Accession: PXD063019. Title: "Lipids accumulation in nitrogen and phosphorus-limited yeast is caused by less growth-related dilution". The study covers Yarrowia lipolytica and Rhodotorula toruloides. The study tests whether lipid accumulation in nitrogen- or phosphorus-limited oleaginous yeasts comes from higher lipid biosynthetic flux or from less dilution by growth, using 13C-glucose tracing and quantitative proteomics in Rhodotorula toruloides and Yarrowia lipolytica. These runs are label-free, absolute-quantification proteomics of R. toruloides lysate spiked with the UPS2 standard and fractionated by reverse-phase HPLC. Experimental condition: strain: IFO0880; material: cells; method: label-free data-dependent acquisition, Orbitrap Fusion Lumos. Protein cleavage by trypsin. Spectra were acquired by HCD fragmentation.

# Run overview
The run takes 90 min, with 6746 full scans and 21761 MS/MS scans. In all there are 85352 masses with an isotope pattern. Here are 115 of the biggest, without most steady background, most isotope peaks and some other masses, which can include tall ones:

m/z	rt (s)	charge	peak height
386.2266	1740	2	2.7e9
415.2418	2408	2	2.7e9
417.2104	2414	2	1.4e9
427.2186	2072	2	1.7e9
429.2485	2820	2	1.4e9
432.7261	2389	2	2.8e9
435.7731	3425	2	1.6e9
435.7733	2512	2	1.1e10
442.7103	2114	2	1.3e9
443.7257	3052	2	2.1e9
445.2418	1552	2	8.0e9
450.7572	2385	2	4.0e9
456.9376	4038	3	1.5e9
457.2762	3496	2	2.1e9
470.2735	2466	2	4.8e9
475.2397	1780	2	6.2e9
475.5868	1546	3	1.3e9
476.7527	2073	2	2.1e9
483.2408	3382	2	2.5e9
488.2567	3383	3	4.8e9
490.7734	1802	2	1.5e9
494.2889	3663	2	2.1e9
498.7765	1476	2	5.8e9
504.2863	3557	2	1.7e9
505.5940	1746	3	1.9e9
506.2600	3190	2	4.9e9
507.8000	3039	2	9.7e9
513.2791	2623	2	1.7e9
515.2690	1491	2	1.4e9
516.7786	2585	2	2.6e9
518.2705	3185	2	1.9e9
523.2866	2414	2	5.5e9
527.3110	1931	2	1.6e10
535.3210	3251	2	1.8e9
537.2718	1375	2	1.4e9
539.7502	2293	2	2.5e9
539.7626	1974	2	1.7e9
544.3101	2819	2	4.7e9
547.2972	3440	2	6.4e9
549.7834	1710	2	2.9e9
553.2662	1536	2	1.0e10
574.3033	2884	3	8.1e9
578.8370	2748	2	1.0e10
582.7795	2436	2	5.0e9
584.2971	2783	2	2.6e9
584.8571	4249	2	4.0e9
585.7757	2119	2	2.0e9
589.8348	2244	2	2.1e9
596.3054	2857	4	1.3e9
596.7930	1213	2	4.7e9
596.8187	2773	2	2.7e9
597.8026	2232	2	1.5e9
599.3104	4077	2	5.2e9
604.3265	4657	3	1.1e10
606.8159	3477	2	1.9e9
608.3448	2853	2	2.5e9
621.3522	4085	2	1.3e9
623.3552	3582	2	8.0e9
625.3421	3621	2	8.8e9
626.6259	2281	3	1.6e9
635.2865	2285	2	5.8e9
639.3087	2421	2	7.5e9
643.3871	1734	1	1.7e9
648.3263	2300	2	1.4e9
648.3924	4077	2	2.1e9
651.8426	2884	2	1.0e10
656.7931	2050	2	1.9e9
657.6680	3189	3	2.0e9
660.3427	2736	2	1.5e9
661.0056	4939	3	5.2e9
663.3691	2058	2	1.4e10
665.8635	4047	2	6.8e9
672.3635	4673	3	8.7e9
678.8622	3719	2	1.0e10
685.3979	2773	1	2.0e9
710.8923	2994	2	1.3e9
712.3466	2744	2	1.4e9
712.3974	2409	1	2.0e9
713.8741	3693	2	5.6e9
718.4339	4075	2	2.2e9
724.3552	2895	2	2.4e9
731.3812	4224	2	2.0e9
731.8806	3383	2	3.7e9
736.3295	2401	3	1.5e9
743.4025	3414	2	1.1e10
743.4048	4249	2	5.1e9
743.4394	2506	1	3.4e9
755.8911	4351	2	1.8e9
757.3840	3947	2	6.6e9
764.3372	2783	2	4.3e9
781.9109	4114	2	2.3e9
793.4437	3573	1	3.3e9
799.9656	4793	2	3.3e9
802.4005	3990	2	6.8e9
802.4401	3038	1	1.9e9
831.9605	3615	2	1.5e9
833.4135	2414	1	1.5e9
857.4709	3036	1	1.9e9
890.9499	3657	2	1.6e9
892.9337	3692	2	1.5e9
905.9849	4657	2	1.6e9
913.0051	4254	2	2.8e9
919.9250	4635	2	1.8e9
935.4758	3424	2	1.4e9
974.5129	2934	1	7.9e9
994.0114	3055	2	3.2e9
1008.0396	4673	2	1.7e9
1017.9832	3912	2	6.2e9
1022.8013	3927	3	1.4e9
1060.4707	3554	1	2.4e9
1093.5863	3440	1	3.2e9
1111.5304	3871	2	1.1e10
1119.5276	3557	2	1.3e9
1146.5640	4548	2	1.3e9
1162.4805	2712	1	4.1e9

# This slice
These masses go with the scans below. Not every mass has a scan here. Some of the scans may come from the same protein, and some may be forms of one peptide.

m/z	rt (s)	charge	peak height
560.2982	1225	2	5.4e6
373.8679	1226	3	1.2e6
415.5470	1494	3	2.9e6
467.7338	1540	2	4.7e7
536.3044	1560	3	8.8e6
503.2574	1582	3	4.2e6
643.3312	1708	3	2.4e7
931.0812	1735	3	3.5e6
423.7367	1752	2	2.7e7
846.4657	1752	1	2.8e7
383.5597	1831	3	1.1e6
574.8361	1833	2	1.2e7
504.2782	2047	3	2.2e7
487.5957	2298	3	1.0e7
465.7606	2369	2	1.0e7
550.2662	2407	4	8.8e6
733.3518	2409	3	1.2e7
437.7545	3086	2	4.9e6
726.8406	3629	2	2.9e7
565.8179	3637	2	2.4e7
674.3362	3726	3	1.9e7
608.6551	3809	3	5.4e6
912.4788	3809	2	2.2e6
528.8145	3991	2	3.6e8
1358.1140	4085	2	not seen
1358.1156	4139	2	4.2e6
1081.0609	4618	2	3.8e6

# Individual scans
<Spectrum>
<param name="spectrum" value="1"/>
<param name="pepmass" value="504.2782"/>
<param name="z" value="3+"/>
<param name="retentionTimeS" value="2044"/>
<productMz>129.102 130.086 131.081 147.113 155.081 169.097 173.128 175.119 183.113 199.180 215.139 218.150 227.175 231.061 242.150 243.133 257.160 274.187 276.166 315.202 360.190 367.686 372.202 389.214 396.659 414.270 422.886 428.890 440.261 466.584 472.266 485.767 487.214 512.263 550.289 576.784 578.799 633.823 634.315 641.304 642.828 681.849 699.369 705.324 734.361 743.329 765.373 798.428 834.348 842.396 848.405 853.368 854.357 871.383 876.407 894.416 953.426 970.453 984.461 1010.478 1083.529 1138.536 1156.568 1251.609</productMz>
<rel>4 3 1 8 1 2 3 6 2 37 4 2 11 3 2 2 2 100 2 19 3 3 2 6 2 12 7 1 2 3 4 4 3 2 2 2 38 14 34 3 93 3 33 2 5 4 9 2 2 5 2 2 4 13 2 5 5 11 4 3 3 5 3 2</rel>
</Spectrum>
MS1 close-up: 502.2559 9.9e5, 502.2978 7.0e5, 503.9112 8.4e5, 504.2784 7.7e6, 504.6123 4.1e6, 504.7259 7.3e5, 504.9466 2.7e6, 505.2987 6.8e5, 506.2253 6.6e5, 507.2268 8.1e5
Peak assignments: 147.113: y(1) +K, 218.150: y(2) +A, 315.202: y(3) +P, 414.270: y(4) +V, 485.767: y(9)^2+, 550.289: y(10)^2+ +E, 578.799: y(11)^2+ +G, 642.828: y(12)^2+ +Q, 428.890: y(12)^3+, 699.369: y(13)^2+ +L, 466.584: y(13)^3+, 227.175: b(2) +LL, 129.102: y(1)-H2O, 130.086: y(1)-NH3, 633.823: y(12)-H2O^2+, 634.315: y(12)-NH3^2+, 199.180: a(2), 169.097: PA internal, 242.150: LQ internal
Best match: LLQGEGVREDVPAK
Posterior probability: 99%
From: Proteophosphoglycan ppg4 (FGENESH: predicted gene_1.304, A0A0K3C6G3)

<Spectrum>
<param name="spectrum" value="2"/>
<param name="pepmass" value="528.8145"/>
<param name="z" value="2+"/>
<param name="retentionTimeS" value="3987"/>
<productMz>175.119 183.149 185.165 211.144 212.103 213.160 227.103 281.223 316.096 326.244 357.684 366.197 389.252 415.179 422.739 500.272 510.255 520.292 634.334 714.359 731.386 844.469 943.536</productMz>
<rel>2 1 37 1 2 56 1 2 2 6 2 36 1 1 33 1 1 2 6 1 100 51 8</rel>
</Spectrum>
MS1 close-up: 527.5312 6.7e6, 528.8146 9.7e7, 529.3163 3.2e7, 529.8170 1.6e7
Peak assignments: 175.119: y(1) +R, 389.252: y(3) +TL, 520.292: y(4) +M, 634.334: y(5) +N, 731.386: y(6) +P, 366.197: y(6)^2+, 844.469: y(7) +L, 422.739: y(7)^2+, 943.536: y(8) +V, 213.160: b(2) +IV, 326.244: b(3) +L, 714.359: y(6)-NH3, 357.684: y(6)-NH3^2+, 185.165: a(2), 183.149: LP-CO internal, 211.144: LP internal, 212.103: PN internal
Best match: IVLPNMTLR
Posterior probability: 99%
From: BY PROTMAP: gi|342319758|gb|EGU11705.1| putative Importin-alpha export receptor [Rhodotorula glutinis ATCC 204091] (FGENESH: predicted gene_6.484, A0A0K3CKF9)

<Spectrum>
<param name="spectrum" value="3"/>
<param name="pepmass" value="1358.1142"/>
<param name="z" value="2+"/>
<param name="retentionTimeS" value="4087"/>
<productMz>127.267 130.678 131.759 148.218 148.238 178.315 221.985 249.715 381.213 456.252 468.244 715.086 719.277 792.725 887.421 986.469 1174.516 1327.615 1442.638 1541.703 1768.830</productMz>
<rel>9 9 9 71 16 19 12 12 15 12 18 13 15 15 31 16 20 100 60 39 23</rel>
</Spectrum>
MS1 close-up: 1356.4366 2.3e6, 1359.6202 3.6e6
Peak assignments: 381.213: y(3) +FSK, 468.244: y(4) +S, 887.421: y(8), 1327.615: y(12), 1442.638: y(13) +D, 1541.703: y(14) +V, 1768.830: y(16) +NI, 719.277: b(8), 1174.516: b(12)
Best match: TTSAADGDEVNIVDPEDVGYQASFSK
Posterior probability: 90%
From: BY PROTMAP: gi|342319758|gb|EGU11705.1| putative Importin-alpha export receptor [Rhodotorula glutinis ATCC 204091] (FGENESH: predicted gene_6.484, A0A0K3CKF9)

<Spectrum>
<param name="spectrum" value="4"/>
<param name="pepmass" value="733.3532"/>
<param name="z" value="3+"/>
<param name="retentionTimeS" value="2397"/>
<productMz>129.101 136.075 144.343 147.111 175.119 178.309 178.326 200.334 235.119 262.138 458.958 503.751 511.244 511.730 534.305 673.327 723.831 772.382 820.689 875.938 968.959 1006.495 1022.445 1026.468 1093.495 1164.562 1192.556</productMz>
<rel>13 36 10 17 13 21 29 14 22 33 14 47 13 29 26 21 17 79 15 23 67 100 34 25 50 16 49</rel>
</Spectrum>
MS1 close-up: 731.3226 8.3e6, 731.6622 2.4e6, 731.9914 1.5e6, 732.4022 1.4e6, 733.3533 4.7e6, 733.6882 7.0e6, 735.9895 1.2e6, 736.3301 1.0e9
Peak assignments: 147.111: y(1) +K, 262.138: y(2) +D, 772.382: y(7), 1006.495: y(9) +PH, 503.751: y(9)^2+, 673.327: b(7), 1022.445: b(10) +GYE, 511.730: b(10)^2+, 1093.495: b(11) +A, 1192.556: b(12) +V, 875.938: b(17)^2+, 968.959: b(19)^2+ +AD, 1026.468: b(20)^2+ +D, 129.101: y(1)-H2O, 1164.562: a(12), 235.119: PH internal, 136.075: immonium Y
Best match: RGSSIGN[Deamidated]GYEAVPHPQVADDK
Posterior probability: 80%
Other candidates: something unlisted, 20%
From: Proteophosphoglycan ppg4 (FGENESH: predicted gene_1.304, A0A0K3C6G3), if the peptide is right

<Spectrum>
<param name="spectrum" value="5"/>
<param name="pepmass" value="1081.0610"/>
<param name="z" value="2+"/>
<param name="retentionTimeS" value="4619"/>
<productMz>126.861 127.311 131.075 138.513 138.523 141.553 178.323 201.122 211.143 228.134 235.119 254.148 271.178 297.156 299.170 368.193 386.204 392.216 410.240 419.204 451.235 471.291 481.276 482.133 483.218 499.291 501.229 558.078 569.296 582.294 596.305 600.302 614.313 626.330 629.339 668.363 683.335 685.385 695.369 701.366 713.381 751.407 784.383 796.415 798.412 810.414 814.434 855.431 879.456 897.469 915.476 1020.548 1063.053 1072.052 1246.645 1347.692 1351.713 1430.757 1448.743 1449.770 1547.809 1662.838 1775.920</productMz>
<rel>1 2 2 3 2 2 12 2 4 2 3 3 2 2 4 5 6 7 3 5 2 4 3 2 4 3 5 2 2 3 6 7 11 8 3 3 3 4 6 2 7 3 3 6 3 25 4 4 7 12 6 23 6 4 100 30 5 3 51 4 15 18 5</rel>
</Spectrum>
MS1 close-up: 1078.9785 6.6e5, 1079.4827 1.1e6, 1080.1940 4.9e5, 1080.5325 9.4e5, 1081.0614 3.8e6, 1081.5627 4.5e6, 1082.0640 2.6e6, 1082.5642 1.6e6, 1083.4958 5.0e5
Peak assignments: 392.216: y(3) +PLY, 626.330: y(5) +PH, 810.414: y(7) +PS, 1020.548: y(9) +PL, 1246.645: y(11) +PE, 1347.692: y(12) +T, 1547.809: y(14) +VT, 1662.838: y(15) +D, 1775.920: y(16) +L, 228.134: b(3) +IGG, 299.170: b(4) +A, 386.204: b(5) +S, 499.291: b(6) +L, 614.313: b(7) +D, 713.381: b(8) +V, 814.434: b(9) +T, 915.476: b(10) +T, 1351.713: b(14), 879.456: y(16)-H2O^2+, 368.193: b(5)-H2O, 481.276: b(6)-H2O, 596.305: b(7)-H2O, 695.369: b(8)-H2O, 796.415: b(9)-H2O, 897.469: b(10)-H2O, 1430.757: b(15)-H2O, 271.178: a(4), 471.291: a(6), 685.385: a(8), 1072.052: parent-H2O^2+, 201.122: SL internal, 211.143: PL internal, 235.119: PH internal, 419.204: PSPH internal, 629.339: PLPSPH internal
Best match: IGGASLDVTTPEPLPSPHPLY
Posterior probability: 99%
From: RHTO0S01e03818g1_1 (RHTO0S_01e03818g, A0A061ALM3)

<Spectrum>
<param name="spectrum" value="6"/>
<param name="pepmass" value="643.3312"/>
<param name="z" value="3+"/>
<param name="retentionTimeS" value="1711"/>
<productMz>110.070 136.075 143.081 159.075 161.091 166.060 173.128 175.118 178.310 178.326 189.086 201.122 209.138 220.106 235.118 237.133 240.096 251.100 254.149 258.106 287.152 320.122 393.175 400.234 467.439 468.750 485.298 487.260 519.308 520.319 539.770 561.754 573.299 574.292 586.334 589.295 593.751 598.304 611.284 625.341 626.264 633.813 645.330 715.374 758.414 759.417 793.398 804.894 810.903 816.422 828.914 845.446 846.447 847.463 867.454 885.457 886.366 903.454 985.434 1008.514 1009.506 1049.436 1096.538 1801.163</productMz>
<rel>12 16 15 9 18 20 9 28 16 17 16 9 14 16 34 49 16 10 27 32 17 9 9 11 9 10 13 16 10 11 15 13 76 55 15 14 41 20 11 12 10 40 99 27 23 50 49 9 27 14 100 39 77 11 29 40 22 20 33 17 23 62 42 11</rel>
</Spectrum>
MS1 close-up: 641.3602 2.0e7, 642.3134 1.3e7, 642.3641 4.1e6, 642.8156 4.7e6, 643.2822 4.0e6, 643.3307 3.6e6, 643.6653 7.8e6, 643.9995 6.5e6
Peak assignments: 175.118: y(1) +R, 573.299: y(5), 287.152: y(5)^2+, 715.374: y(7) +AA, 816.422: y(8) +T, 903.454: y(9) +S, 793.398: y(16)^2+, 828.914: y(17)^2+ +A, 885.457: y(18)^2+ +L, 159.075: b(2) +AS, 586.334: b(6), 867.454: b(9) +PPS, 254.149: b(3)-H2O, 468.750: b(10)-H2O^2+, 1008.514: b(11)-NH3, 598.304: b(13)-H2O^2+, 633.813: b(14)-H2O^2+
Best match: ASLASRPPSSASTAAPTAER
Posterior probability: 99%
From: CAP-Gly domain-containing protein (AAT19DRAFT_13584, A0A2T0ABZ1)

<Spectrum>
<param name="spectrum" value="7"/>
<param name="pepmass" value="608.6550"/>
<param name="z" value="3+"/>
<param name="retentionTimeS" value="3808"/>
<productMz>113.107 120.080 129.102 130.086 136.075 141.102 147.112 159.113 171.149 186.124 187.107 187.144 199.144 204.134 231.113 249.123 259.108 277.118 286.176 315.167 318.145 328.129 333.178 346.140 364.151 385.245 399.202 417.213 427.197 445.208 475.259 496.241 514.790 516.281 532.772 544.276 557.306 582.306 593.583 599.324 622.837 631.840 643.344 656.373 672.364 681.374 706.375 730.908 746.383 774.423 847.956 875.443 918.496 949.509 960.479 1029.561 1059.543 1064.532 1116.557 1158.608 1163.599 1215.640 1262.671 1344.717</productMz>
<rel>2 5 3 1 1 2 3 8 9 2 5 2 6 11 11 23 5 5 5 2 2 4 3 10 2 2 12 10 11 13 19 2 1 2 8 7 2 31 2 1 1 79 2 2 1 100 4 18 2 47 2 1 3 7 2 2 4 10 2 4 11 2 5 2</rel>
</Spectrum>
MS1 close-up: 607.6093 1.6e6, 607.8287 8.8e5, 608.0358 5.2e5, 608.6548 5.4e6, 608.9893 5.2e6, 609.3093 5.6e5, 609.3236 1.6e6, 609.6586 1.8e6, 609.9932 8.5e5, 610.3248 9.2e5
Peak assignments: 147.112: y(1) +K, 204.134: y(2) +G, 333.178: y(3) +E, 496.241: y(4) +Y, 706.375: y(6) +PL, 949.509: y(8) +SR, 475.259: y(8)^2+, 1064.532: y(9) +D, 532.772: y(9)^2+, 1163.599: y(10) +V, 582.306: y(10)^2+, 1262.671: y(11) +V, 631.840: y(11)^2+, 681.374: y(12)^2+ +V, 730.908: y(13)^2+ +V, 774.423: y(14)^2+ +S, 847.956: y(15)^2+ +F, 277.118: b(2) +EF, 364.151: b(3) +S, 875.443: b(8), 1215.640: b(11) +SRP, 129.102: y(1)-H2O, 130.086: y(1)-NH3, 186.124: y(2)-H2O, 187.107: y(2)-NH3, 315.167: y(3)-H2O, 622.837: y(11)-H2O^2+, 1344.717: y(12)-NH3, 672.364: y(12)-H2O^2+, 259.108: b(2)-H2O, 346.140: b(3)-H2O, 445.208: b(4)-H2O, 544.276: b(5)-H2O, 643.344: b(6)-H2O, 249.123: a(2), 171.149: VV-CO internal, 199.144: VV internal, 286.176: SVV internal, 385.245: SVVV internal, 120.080: immonium F, 136.075: immonium Y
Best match: EFSVVVVDSRPLYEGK
Posterior probability: 99%
From: Translation initiation factor eIF2B subunit delta (RHTO0S_03e02454g, A0A061AKJ0)

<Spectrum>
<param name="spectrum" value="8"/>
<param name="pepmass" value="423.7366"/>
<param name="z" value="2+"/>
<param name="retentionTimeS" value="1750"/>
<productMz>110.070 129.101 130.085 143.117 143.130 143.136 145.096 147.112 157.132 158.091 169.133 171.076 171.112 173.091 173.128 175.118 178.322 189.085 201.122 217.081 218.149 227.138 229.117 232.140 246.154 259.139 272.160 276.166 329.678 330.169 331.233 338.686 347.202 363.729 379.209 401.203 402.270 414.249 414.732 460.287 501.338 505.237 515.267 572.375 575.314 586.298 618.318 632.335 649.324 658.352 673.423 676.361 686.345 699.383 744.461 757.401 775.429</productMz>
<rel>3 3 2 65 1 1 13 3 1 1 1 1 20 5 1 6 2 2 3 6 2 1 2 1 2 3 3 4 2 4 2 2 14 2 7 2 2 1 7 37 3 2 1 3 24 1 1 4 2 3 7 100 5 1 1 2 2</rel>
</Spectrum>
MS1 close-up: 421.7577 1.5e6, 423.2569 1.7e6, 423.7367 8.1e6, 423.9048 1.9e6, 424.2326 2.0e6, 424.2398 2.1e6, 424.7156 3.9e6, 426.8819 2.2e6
Peak assignments: 175.118: y(1) +R, 276.166: y(2) +T, 347.202: y(3) +A, 460.287: y(4) +L, 575.314: y(5) +D, 676.361: y(6) +T, 338.686: y(6)^2+, 775.429: y(7) +V, 171.112: b(2) +AV, 272.160: b(3) +T, 158.091: y(1)-NH3, 259.139: y(2)-NH3, 658.352: y(6)-H2O, 329.678: y(6)-H2O^2+, 330.169: y(6)-NH3^2+, 379.209: y(7)-H2O^2+, 143.117: a(2), 414.732: parent-H2O^2+, 173.128: VT-CO internal, 189.085: TD-CO internal, 201.122: VT internal, 217.081: TD internal, 229.117: DL internal, 401.203: TDLA internal
Best match: AVTDLATR
Posterior probability: 99%
From: Proteophosphoglycan ppg4 (FGENESH: predicted gene_1.304, A0A0K3C6G3)
Looks chimeric with: TATAVALAK/2 at m/z 423.26, with 147.112: y(1), 173.091: b(2), 218.149: y(2), 331.233: y(3), 402.270: y(4), 501.338: y(5), 572.375: y(6), 673.423: y(7), 744.461: y(8)

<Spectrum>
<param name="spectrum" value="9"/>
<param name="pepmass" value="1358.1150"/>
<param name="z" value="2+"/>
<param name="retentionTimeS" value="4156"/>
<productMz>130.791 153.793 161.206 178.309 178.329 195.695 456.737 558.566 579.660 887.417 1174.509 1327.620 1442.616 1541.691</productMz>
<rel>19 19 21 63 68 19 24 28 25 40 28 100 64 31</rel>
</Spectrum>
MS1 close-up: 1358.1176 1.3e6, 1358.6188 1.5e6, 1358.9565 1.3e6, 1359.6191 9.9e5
The same precursor as scan 3. Shared peaks include that scan's b(12), y(8), y(12), y(13) and y(14).
Peak assignments: 887.417: y(8), 1327.620: y(12), 1442.616: y(13) +D, 1541.691: y(14) +V, 1174.509: b(12)
Best match: TTSAADGDEVNIVDPEDVGYQASFSK
Posterior probability: 60%
Other candidates: something unlisted, 40%
From: BY PROTMAP: gi|342319758|gb|EGU11705.1| putative Importin-alpha export receptor [Rhodotorula glutinis ATCC 204091] (FGENESH: predicted gene_6.484, A0A0K3CKF9), if the peptide is right

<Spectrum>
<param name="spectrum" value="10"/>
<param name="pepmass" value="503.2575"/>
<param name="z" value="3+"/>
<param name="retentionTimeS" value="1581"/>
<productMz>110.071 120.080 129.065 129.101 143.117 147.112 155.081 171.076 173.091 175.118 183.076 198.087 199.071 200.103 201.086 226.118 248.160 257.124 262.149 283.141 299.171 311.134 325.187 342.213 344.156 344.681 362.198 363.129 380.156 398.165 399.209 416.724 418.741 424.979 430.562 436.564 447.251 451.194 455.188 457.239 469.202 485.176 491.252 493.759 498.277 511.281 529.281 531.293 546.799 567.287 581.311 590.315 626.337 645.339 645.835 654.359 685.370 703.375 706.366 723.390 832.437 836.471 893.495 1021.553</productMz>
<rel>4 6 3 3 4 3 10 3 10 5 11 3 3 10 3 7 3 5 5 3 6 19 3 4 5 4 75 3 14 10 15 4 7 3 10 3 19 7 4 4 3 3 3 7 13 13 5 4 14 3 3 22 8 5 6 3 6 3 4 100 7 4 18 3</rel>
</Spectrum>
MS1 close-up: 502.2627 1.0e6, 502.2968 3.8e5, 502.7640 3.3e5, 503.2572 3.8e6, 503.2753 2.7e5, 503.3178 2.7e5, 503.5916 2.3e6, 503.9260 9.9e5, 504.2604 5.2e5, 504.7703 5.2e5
Peak assignments: 175.118: y(1) +R, 262.149: y(2) +S, 399.209: y(3) +H, 498.277: y(4) +V, 626.337: y(5) +Q, 723.390: y(6) +P, 362.198: y(6)^2+, 836.471: y(7) +L, 418.741: y(7)^2+, 893.495: y(8) +G, 447.251: y(8)^2+, 1021.553: y(9) +Q, 511.281: y(9)^2+, 546.799: y(10)^2+ +A, 590.315: y(11)^2+ +S, 436.564: y(12)^3+ +Q, 201.086: b(2) +EA, 706.366: y(6)-NH3, 581.311: y(11)-H2O^2+, 645.339: y(12)-H2O^2+, 645.835: y(12)-NH3^2+, 183.076: b(2)-H2O, 311.134: b(3)-H2O, 398.165: b(4)-H2O, 469.202: b(5)-H2O, 173.091: a(2), 200.103: AQ internal, 226.118: PQ internal, 257.124: AQG internal, 299.171: QGL internal, 325.187: PQV internal, 344.156: SAQG internal, 110.071: immonium H
Best match: EAQSAQGLPQVHSR
Posterior probability: 99%
From: Potassium transport protein (AAT19DRAFT_12367, A0A2T0AG09)

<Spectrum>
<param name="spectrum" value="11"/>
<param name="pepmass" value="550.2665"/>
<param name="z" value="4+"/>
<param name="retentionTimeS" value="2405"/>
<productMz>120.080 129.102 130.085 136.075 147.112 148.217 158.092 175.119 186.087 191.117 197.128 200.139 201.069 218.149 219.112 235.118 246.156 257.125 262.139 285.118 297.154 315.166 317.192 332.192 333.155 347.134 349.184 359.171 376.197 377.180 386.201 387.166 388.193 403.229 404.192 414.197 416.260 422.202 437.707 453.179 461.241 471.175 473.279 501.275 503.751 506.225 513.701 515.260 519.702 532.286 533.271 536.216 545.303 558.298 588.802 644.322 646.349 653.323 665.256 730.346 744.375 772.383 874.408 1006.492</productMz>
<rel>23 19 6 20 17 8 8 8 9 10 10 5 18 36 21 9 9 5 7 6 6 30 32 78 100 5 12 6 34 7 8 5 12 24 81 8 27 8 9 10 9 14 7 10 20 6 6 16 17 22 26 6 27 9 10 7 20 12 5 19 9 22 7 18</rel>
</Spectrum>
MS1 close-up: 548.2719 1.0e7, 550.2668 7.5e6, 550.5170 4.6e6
Peak assignments: 147.112: y(1) +K, 262.139: y(2) +D, 772.383: y(7), 1006.492: y(9) +PH, 503.751: y(9)^2+, 588.802: y(11)^2+ +AV, 653.323: y(12)^2+ +E, 388.193: b(4), 501.275: b(5) +I, 558.298: b(6) +G, 730.346: b(8) +N[Deamidated]G, 129.102: y(1)-H2O, 130.085: y(1)-NH3, 644.322: y(12)-H2O^2+, 186.087: b(4)-NH3^2+, 473.279: a(5), 136.075: immonium Y
Best match: RGSSIGN[Deamidated]GYEAVPHPQVADDK
Posterior probability: 95%
From: Proteophosphoglycan ppg4 (FGENESH: predicted gene_1.304, A0A0K3C6G3)

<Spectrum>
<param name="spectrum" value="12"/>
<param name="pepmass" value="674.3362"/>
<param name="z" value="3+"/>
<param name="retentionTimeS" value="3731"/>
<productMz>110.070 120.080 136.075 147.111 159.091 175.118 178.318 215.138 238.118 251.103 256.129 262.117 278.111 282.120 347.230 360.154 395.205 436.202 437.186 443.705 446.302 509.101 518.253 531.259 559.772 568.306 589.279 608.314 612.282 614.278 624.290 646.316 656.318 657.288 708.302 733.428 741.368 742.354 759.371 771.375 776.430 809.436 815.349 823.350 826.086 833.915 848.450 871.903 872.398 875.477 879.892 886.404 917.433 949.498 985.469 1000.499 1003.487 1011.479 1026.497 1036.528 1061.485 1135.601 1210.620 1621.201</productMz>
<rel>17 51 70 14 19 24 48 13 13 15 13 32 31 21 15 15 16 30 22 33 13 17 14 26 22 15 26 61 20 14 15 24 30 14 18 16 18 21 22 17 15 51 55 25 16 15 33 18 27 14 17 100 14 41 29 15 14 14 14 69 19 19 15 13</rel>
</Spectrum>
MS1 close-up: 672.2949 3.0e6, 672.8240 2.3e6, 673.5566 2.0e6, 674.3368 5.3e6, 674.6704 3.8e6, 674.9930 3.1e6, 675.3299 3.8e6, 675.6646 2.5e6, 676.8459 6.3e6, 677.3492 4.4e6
Peak assignments: 147.111: y(1) +K, 347.230: y(3) +VT, 446.302: y(4) +V, 733.428: y(6) +TW, 848.450: y(7) +D, 949.498: y(8) +T, 1036.528: y(9) +S, 1135.601: y(10) +V, 568.306: y(10)^2+, 282.120: b(3) +SGH, 395.205: b(4) +I, 608.314: b(6) +NV, 771.375: b(7) +Y, 886.404: b(8) +D, 443.705: b(8)^2+, 985.469: b(9) +V, 215.138: y(4)-NH3^2+, 110.070: immonium H, 136.075: immonium Y, 159.091: immonium W
Best match: SGHINVYDVSTDTWVVTK
Posterior probability: 99%
From: Endonuclease/exonuclease/phosphatase (AAT19DRAFT_15253, A0A2T0A6Z0)

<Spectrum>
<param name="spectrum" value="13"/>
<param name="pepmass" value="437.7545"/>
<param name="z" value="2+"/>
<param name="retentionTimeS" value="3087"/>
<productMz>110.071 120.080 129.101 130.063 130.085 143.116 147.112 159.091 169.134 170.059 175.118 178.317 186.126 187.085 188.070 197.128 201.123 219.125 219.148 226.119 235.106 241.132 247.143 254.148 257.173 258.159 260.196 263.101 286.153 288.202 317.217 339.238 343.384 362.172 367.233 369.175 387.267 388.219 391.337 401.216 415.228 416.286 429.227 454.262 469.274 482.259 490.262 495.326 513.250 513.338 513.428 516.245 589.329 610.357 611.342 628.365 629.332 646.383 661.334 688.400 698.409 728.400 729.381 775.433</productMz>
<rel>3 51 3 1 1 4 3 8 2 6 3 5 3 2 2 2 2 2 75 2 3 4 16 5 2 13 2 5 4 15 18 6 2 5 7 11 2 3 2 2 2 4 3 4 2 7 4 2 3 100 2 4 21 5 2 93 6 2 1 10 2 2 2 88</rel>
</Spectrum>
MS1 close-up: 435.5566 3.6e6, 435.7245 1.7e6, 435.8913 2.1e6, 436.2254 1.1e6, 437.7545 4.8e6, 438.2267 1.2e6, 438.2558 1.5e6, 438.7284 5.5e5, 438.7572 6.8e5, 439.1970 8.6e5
Peak assignments: 147.112: y(1) +K, 260.196: y(2) +I, 317.217: y(3) +G, 416.286: y(4) +V, 513.338: y(5) +P, 257.173: y(5)^2+, 628.365: y(6) +D, 775.433: y(7) +F, 388.219: y(7)^2+, 247.143: b(2) +VF, 362.172: b(3) +D, 728.400: b(7), 129.101: y(1)-H2O, 130.085: y(1)-NH3, 610.357: y(6)-H2O, 611.342: y(6)-NH3, 219.148: a(2), 169.134: PV-CO internal, 197.128: PV internal, 235.106: FD-CO internal, 254.148: PVG internal, 263.101: FD internal, 367.233: PVGI internal, 369.175: DPVG internal, 120.080: immonium F
Best match: VFDPVGIK
Posterior probability: 99%
From: Endonuclease/exonuclease/phosphatase (AAT19DRAFT_15253, A0A2T0A6Z0)

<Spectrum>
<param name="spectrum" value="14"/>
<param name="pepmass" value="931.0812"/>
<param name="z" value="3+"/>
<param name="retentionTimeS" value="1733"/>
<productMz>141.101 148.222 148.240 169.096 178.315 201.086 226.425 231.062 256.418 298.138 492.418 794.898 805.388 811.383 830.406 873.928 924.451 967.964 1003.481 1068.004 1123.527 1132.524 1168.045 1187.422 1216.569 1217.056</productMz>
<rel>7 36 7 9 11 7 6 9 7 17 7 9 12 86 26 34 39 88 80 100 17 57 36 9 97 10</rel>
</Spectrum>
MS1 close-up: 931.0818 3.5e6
Peak assignments: 794.898: y(18)^2+, 830.406: y(19)^2+ +A, 873.928: y(20)^2+ +S, 924.451: y(21)^2+ +T, 967.964: y(22)^2+ +S, 1003.481: y(23)^2+ +A, 1068.004: y(24)^2+ +E, 1132.524: y(25)^2+ +E, 1168.045: y(26)^2+ +A, 1216.569: y(27)^2+ +P, 811.383: y(27)^3+, 231.062: b(2) +DD, 1123.527: y(25)-H2O^2+, 141.101: PA-CO internal, 169.096: PA internal, 201.086: AE internal, 298.138: EPA internal
Best match: DDEPAEEASTSASAASSSQAGGSGAAPARR
Posterior probability: 90%
From: Proteophosphoglycan ppg4 (FGENESH: predicted gene_1.304, A0A0K3C6G3)

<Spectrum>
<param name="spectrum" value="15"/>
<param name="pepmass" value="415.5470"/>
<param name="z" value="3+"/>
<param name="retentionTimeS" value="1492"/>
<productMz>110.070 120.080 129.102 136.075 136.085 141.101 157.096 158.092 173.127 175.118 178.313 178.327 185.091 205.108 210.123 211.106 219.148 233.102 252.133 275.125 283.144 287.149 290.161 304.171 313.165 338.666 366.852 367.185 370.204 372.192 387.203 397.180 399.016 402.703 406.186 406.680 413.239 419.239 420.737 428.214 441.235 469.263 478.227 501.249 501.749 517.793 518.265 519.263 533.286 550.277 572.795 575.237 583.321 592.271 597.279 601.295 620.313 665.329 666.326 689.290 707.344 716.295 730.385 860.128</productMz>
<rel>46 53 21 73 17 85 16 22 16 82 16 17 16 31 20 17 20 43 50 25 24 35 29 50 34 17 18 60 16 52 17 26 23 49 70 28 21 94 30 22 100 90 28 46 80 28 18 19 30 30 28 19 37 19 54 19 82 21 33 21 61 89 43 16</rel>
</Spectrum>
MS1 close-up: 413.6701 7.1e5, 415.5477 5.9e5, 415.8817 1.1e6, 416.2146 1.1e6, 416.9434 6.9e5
Peak assignments: 175.118: y(1) +R, 419.239: y(3) +PF, 210.123: y(3)^2+, 533.286: y(4) +N, 620.313: y(5) +S, 707.344: y(6) +S, 402.703: y(7)^2+ +P, 441.235: b(3) +FRH, 313.165: b(5)^2+ +PS, 158.092: y(1)-NH3, 287.149: b(2)-NH3, 413.239: a(3), 110.070: immonium H, 120.080: immonium F
Best match: FRHPSSNPFR
Posterior probability: 99%
From: trimethyllysine dioxygenase (Rt10032_c06g2683, A0A511KFF8)

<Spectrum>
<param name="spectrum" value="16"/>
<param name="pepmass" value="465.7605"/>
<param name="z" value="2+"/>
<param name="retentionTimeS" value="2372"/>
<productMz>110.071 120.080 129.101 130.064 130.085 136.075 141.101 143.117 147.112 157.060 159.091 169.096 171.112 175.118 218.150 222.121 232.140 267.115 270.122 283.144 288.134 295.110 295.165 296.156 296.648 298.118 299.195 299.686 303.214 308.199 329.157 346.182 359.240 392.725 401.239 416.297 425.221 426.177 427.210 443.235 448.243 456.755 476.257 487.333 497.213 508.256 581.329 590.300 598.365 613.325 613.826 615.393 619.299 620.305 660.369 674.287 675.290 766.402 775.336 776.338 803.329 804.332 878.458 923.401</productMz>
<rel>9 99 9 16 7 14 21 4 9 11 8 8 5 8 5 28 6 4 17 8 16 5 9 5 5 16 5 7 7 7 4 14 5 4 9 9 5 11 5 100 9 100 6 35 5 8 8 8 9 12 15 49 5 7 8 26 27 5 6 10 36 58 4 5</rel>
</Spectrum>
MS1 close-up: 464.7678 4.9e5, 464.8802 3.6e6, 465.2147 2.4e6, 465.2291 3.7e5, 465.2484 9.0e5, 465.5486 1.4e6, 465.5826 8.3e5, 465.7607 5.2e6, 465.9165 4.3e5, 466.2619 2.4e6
Peak assignments: 147.112: y(1) +K, 303.214: y(2) +R, 416.297: y(3) +L, 487.333: y(4) +A, 615.393: y(5) +Q, 308.199: y(5)^2+, 401.239: y(6)^2+ +W, 129.101: y(1)-H2O, 130.085: y(1)-NH3, 598.365: y(5)-NH3, 299.686: y(5)-NH3^2+, 392.725: y(6)-NH3^2+, 298.118: b(2)-H2O, 426.177: b(3)-H2O, 497.213: b(4)-H2O, 766.402: b(6)-H2O, 288.134: a(2), 456.755: parent-H2O^2+, 159.091: immonium W
Best match: EWQALRK
Posterior probability: 99%
From: Uncharacterized protein (FGENESH: predicted gene_2.99, A0A0K3C5S7)

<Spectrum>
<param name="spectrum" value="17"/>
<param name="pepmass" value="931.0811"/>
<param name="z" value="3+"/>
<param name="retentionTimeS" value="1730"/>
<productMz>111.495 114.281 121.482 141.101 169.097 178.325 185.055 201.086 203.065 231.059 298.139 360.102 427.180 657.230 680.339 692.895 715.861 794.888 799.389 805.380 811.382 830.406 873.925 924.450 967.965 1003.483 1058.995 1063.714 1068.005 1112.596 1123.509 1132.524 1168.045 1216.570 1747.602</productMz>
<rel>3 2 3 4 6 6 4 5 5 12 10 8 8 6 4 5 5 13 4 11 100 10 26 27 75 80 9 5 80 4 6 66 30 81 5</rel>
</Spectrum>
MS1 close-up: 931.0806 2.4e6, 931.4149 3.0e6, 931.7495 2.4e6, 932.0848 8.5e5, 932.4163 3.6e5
Same precursor as scan 14 and at about the same time. The peaks in common include scan 14's y(21)^2+, y(22)^2+, y(23)^2+, y(24)^2+, y(25)^2+, y(26)^2+, y(27)^2+ and y(27)^3+.
Peak assignments: 680.339: y(15)^2+, 715.861: y(16)^2+ +A, 794.888: y(18)^2+ +SA, 830.406: y(19)^2+ +A, 873.925: y(20)^2+ +S, 924.450: y(21)^2+ +T, 967.965: y(22)^2+ +S, 1003.483: y(23)^2+ +A, 1068.005: y(24)^2+ +E, 1132.524: y(25)^2+ +E, 1168.045: y(26)^2+ +A, 1216.570: y(27)^2+ +P, 811.382: y(27)^3+, 231.059: b(2) +DD, 360.102: b(3) +E, 657.230: b(6) +PAE, 1058.995: y(24)-H2O^2+, 1123.509: y(25)-H2O^2+, 203.065: a(2), 141.101: PA-CO internal, 169.097: PA internal, 201.086: AE internal, 298.139: EPA internal, 427.180: EPAE internal
Best match: DDEPAEEASTSASAASSSQAGGSGAAPARR
Posterior probability: 90%
From: Proteophosphoglycan ppg4 (FGENESH: predicted gene_1.304, A0A0K3C6G3)

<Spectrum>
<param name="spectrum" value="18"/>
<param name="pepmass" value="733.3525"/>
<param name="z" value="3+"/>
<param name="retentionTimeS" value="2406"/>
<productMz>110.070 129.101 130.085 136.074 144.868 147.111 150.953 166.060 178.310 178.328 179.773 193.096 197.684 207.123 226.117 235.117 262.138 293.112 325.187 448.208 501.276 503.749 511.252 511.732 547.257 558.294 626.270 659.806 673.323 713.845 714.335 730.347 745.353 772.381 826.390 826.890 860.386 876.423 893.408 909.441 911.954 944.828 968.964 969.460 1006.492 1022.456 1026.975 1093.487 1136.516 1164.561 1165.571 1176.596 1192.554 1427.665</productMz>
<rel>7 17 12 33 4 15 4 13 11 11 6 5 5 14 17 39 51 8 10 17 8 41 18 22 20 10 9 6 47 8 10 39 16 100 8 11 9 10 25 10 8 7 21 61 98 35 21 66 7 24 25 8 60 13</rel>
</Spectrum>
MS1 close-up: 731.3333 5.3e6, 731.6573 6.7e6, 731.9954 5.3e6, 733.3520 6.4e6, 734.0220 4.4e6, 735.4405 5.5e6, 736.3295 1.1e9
Same neutral mass as scan 11, at another charge and at about the same time. Recurring here: scan 11's b(5), b(6), b(8), y(1), y(2), y(7), y(9) and y(9)^2+.
Peak assignments: 147.111: y(1) +K, 262.138: y(2) +D, 448.208: y(4) +AD, 772.381: y(7) +PQV, 909.441: y(8) +H, 1006.492: y(9) +P, 503.749: y(9)^2+, 1176.596: y(11) +AV, 501.276: b(5), 558.294: b(6) +G, 673.323: b(7) +N[Deamidated], 730.347: b(8) +G, 893.408: b(9) +Y, 1022.456: b(10) +E, 511.732: b(10)^2+, 1093.487: b(11) +A, 1192.554: b(12) +V, 713.845: b(14)^2+ +PH, 826.390: b(16)^2+ +PQ, 968.964: b(19)^2+ +VAD, 129.101: y(1)-H2O, 130.085: y(1)-NH3, 1164.561: a(12), 207.123: PH-CO internal, 226.117: PQ internal, 235.117: PH internal, 293.112: YE internal, 325.187: PQV internal, 511.252: PQVAD internal, 110.070: immonium H, 136.074: immonium Y, 826.890: b(16)^2+ isotope, 1165.571: a(12) isotope
Best match: RGSSIGN[Deamidated]GYEAVPHPQVADDK
Posterior probability: 99%
From: Proteophosphoglycan ppg4 (FGENESH: predicted gene_1.304, A0A0K3C6G3)

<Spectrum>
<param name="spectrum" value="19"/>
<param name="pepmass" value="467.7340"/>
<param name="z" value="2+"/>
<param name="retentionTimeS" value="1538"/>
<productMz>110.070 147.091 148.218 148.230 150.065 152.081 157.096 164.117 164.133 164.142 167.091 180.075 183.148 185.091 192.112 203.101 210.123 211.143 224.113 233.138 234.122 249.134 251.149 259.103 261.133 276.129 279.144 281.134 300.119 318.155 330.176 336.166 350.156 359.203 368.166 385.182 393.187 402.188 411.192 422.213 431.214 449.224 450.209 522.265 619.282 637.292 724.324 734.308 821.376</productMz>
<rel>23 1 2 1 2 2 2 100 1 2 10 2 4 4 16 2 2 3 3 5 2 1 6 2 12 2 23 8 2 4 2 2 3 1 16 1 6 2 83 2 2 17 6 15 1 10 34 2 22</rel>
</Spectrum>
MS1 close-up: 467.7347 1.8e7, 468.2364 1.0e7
Peak assignments: 203.101: y(2) +PS, 359.203: y(3) +R, 522.265: y(4) +Y, 637.292: y(5) +D, 724.324: y(6) +S, 821.376: y(7) +P, 411.192: y(7)^2+, 211.143: b(2) +IP, 185.091: y(2)-H2O, 619.282: y(5)-H2O, 402.188: y(7)-H2O^2+, 183.148: a(2), 300.119: PSD internal
Best match: IPSDYRPS
Posterior probability: 99%
From: trimethyllysine dioxygenase (Rt10032_c06g2683, A0A511KFF8)

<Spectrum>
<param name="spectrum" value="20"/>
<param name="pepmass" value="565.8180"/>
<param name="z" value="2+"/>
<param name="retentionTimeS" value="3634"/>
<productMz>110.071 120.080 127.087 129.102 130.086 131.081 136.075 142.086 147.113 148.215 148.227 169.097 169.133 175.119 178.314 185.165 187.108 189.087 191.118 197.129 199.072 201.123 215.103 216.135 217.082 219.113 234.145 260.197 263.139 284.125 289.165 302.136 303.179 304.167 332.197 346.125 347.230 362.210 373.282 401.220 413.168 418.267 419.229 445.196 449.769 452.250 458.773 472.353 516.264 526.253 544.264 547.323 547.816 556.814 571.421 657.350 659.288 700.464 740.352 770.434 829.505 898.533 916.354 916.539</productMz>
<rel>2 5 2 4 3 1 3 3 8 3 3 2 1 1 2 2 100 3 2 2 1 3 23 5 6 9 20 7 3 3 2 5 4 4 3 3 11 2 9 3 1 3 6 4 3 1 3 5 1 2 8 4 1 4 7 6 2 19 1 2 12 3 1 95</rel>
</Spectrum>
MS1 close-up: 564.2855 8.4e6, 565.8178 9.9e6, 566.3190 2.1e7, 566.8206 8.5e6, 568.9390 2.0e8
Peak assignments: 147.113: y(1) +K, 260.197: y(2) +L, 373.282: y(3) +I, 472.353: y(4) +V, 571.421: y(5) +V, 700.464: y(6) +E, 829.505: y(7) +E, 916.539: y(8) +S, 458.773: y(8)^2+, 215.103: b(2) +DV, 302.136: b(3) +S, 659.288: b(6) +EEV, 129.102: y(1)-H2O, 130.086: y(1)-NH3, 898.533: y(8)-H2O, 449.769: y(8)-H2O^2+, 284.125: b(3)-H2O, 413.168: b(4)-H2O, 740.352: b(7)-H2O, 187.108: a(2), 556.814: parent-H2O^2+, 189.087: SE-CO internal, 199.072: SE-H2O internal, 217.082: SE internal, 346.125: SEE internal, 445.196: VSEE internal
Best match: DVSEEVVILK
Posterior probability: 99%
From: DNA polymerase epsilon catalytic subunit (Rt10032_c12g4853, A0A511KLT0)

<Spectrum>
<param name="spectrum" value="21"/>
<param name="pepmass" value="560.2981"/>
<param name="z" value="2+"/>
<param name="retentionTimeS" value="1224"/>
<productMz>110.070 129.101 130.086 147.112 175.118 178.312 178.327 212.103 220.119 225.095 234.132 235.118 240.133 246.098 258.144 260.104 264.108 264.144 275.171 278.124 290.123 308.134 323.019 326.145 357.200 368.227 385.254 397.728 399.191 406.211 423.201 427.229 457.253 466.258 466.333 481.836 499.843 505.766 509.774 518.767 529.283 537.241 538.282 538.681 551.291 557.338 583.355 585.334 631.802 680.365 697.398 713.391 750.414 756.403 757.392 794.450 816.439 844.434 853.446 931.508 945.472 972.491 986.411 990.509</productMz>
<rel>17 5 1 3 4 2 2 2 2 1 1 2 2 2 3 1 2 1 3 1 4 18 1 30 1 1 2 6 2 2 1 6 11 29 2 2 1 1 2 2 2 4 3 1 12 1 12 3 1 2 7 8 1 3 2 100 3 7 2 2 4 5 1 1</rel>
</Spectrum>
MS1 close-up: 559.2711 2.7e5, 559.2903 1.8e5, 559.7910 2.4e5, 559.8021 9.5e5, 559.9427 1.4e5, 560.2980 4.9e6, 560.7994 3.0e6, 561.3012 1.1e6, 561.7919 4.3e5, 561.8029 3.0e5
Peak assignments: 175.118: y(1) +R, 385.254: y(3) +PL, 583.355: y(5) +PT, 697.398: y(6) +N, 794.450: y(7) +P, 397.728: y(7)^2+, 931.508: y(8) +H, 466.258: y(8)^2+, 509.774: y(9)^2+ +S, 326.145: b(3) +TSH, 423.201: b(4) +P, 537.241: b(5) +N, 945.472: b(9), 368.227: y(3)-NH3, 680.365: y(6)-NH3, 457.253: y(8)-H2O^2+, 308.134: b(3)-H2O, 551.291: parent-H2O^2+, 212.103: PN internal, 225.095: SH internal, 235.118: HP internal, 110.070: immonium H
Best match: TSHPNPTPLR
Posterior probability: 99%
From: RHTO0S23e00562g1_1 (RHTO0S_23e00562g, A0A061BPZ3)
Looks chimeric with: VRESIQMQK/2 at m/z 559.80, with 147.112: y(1), 275.171: y(2), 406.211: y(3), 585.334: b(5), 713.391: b(6), 844.434: b(7), 972.491: b(8)

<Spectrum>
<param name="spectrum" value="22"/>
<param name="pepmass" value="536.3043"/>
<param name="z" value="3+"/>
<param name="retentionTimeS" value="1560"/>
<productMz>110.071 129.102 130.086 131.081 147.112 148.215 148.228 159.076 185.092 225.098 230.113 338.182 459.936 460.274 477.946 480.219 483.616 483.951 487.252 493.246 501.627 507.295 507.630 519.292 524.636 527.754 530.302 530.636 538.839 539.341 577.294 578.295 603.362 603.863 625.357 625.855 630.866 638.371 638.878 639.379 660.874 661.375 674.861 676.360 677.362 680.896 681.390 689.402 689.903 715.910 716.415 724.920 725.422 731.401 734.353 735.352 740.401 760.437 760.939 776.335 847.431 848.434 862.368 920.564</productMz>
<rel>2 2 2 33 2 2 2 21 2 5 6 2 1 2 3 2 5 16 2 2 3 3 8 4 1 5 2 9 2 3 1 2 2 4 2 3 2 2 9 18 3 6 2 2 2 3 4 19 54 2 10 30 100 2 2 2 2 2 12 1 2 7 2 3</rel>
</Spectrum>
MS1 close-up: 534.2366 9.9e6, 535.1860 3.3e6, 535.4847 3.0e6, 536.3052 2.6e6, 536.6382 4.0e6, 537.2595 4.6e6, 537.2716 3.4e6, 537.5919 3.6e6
Peak assignments: 147.112: y(1) +K, 920.564: y(8), 538.839: y(9)^2+ +R, 603.362: y(10)^2+ +E, 638.878: y(11)^2+ +A, 689.402: y(12)^2+ +T, 459.936: y(12)^3+, 724.920: y(13)^2+ +A, 483.616: y(13)^3+, 760.437: y(14)^2+ +A, 507.295: y(14)^3+, 159.076: b(2) +SA, 230.113: b(3) +A, 129.102: y(1)-H2O, 130.086: y(1)-NH3, 715.910: y(13)-H2O^2+, 131.081: a(2), 530.302: parent-H2O^3+, 661.375: PPVRPN internal, 460.274: y(12)^3+ isotope, 539.341: y(9)^2+ isotope
Best match: SAATAERPPVRPNIK
Posterior probability: 99%
From: Endonuclease/exonuclease/phosphatase (AAT19DRAFT_15253, A0A2T0A6Z0)

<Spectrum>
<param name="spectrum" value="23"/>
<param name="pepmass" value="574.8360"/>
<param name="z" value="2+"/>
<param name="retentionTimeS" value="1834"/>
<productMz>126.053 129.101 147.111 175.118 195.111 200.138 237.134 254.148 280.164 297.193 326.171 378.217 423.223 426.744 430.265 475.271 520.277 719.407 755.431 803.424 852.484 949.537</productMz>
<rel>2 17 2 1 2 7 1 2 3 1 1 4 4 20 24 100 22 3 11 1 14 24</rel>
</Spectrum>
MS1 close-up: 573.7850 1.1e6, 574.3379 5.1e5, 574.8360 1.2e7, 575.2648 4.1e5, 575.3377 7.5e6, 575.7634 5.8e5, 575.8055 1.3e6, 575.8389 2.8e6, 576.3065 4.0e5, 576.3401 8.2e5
Peak assignments: 147.111: y(1) +K, 430.265: y(4) +PSV, 755.431: y(7) +PLD, 378.217: y(7)^2+, 852.484: y(8) +P, 426.744: y(8)^2+, 949.537: y(9) +P, 475.271: y(9)^2+, 200.138: b(2) +AK, 297.193: b(3) +P, 719.407: b(7), 129.101: y(1)-H2O, 280.164: b(3)-NH3, 195.111: PP internal, 326.171: PLD internal, 423.223: PPLD internal, 520.277: PPPLD internal
Best match: AKPPPLDPSVK
Posterior probability: 99%
From: Uncharacterized protein (FGENESH: predicted gene_2.99, A0A0K3C5S7)

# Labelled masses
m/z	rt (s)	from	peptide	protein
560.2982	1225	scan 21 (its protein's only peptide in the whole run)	TSHPNPTPLR	RHTO0S23e00562g1_1 (A0A061BPZ3) (rests on one peptide)
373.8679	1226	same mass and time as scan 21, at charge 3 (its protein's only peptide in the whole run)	TSHPNPTPLR	RHTO0S23e00562g1_1 (A0A061BPZ3) (rests on one peptide)
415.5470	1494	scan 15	FRHPSSNPFR	trimethyllysine dioxygenase (A0A511KFF8)
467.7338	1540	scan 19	IPSDYRPS	trimethyllysine dioxygenase (A0A511KFF8)
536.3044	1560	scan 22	SAATAERPPVRPNIK	Endonuclease/exonuclease/phosphatase (A0A2T0A6Z0)
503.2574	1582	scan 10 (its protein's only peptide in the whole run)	EAQSAQGLPQVHSR	Potassium transport protein (A0A2T0AG09) (rests on one peptide)
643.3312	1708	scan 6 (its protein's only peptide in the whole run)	ASLASRPPSSASTAAPTAER	CAP-Gly domain-containing protein (A0A2T0ABZ1) (rests on one peptide)
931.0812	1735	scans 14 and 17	DDEPAEEASTSASAASSSQAGGSGAAPARR	Proteophosphoglycan ppg4 (A0A0K3C6G3)
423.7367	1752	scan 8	AVTDLATR	Proteophosphoglycan ppg4 (A0A0K3C6G3)
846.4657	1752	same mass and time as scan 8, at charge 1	AVTDLATR	Proteophosphoglycan ppg4 (A0A0K3C6G3)
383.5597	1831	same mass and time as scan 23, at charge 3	AKPPPLDPSVK	Uncharacterized protein (A0A0K3C5S7)
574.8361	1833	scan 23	AKPPPLDPSVK	Uncharacterized protein (A0A0K3C5S7)
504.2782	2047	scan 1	LLQGEGVREDVPAK	Proteophosphoglycan ppg4 (A0A0K3C6G3)
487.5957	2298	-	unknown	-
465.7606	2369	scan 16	EWQALRK	Uncharacterized protein (A0A0K3C5S7)
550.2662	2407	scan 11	RGSSIGN[Deamidated]GYEAVPHPQVADDK	Proteophosphoglycan ppg4 (A0A0K3C6G3)
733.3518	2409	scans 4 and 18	RGSSIGN[Deamidated]GYEAVPHPQVADDK	Proteophosphoglycan ppg4 (A0A0K3C6G3)
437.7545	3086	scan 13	VFDPVGIK	Endonuclease/exonuclease/phosphatase (A0A2T0A6Z0)
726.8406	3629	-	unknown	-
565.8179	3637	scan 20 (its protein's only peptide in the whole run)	DVSEEVVILK	DNA polymerase epsilon catalytic subunit (A0A511KLT0) (rests on one peptide)
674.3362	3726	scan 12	SGHINVYDVSTDTWVVTK	Endonuclease/exonuclease/phosphatase (A0A2T0A6Z0)
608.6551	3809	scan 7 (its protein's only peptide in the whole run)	EFSVVVVDSRPLYEGK	Translation initiation factor eIF2B subunit delta (A0A061AKJ0) (rests on one peptide)
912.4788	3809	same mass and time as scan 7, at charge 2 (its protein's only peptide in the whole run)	EFSVVVVDSRPLYEGK	Translation initiation factor eIF2B subunit delta (A0A061AKJ0) (rests on one peptide)
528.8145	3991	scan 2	IVLPNMTLR	BY PROTMAP: gi|342319758|gb|EGU11705.1| putative Importin-alpha export receptor [Rhodotorula glutinis ATCC 204091] (A0A0K3CKF9)
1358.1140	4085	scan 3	TTSAADGDEVNIVDPEDVGYQASFSK	BY PROTMAP: gi|342319758|gb|EGU11705.1| putative Importin-alpha export receptor [Rhodotorula glutinis ATCC 204091] (A0A0K3CKF9)
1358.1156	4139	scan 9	TTSAADGDEVNIVDPEDVGYQASFSK (uncertain)	BY PROTMAP: gi|342319758|gb|EGU11705.1| putative Importin-alpha export receptor [Rhodotorula glutinis ATCC 204091] (A0A0K3CKF9), if the peptide is right
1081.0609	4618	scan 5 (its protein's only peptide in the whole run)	IGGASLDVTTPEPLPSPHPLY	RHTO0S01e03818g1_1 (A0A061ALM3) (rests on one peptide)

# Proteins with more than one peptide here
- Scans 1, 8, 11, 14, 17 and 18: 4 peptides of Proteophosphoglycan ppg4 (FGENESH: predicted gene_1.304, A0A0K3C6G3). These scans cover residues 155-184, 190-197, 338-358 and 540-553 of its 682 residues. Scan 4 may belong here too.
- Scans 2 and 3: 2 peptides of BY PROTMAP: gi|342319758|gb|EGU11705.1| putative Importin-alpha export receptor [Rhodotorula glutinis ATCC 204091] (FGENESH: predicted gene_6.484, A0A0K3CKF9). These scans cover residues 388-396 and 934-959 of its 1023 residues. Scan 9 may belong here too.
- Scans 12, 13 and 22: 3 peptides of Endonuclease/exonuclease/phosphatase (AAT19DRAFT_15253, A0A2T0A6Z0). These scans cover residues 155-169, 389-396 and 477-494 of its 932 residues.
- Scans 15 and 19: 2 peptides of trimethyllysine dioxygenase (Rt10032_c06g2683, A0A511KFF8). These scans cover residues 122-131 and 552-559 of its 923 residues.
- Scans 16 and 23: 2 peptides of Uncharacterized protein (FGENESH: predicted gene_2.99, A0A0K3C5S7). These scans cover residues 53-59 and 357-367 of its 744 residues.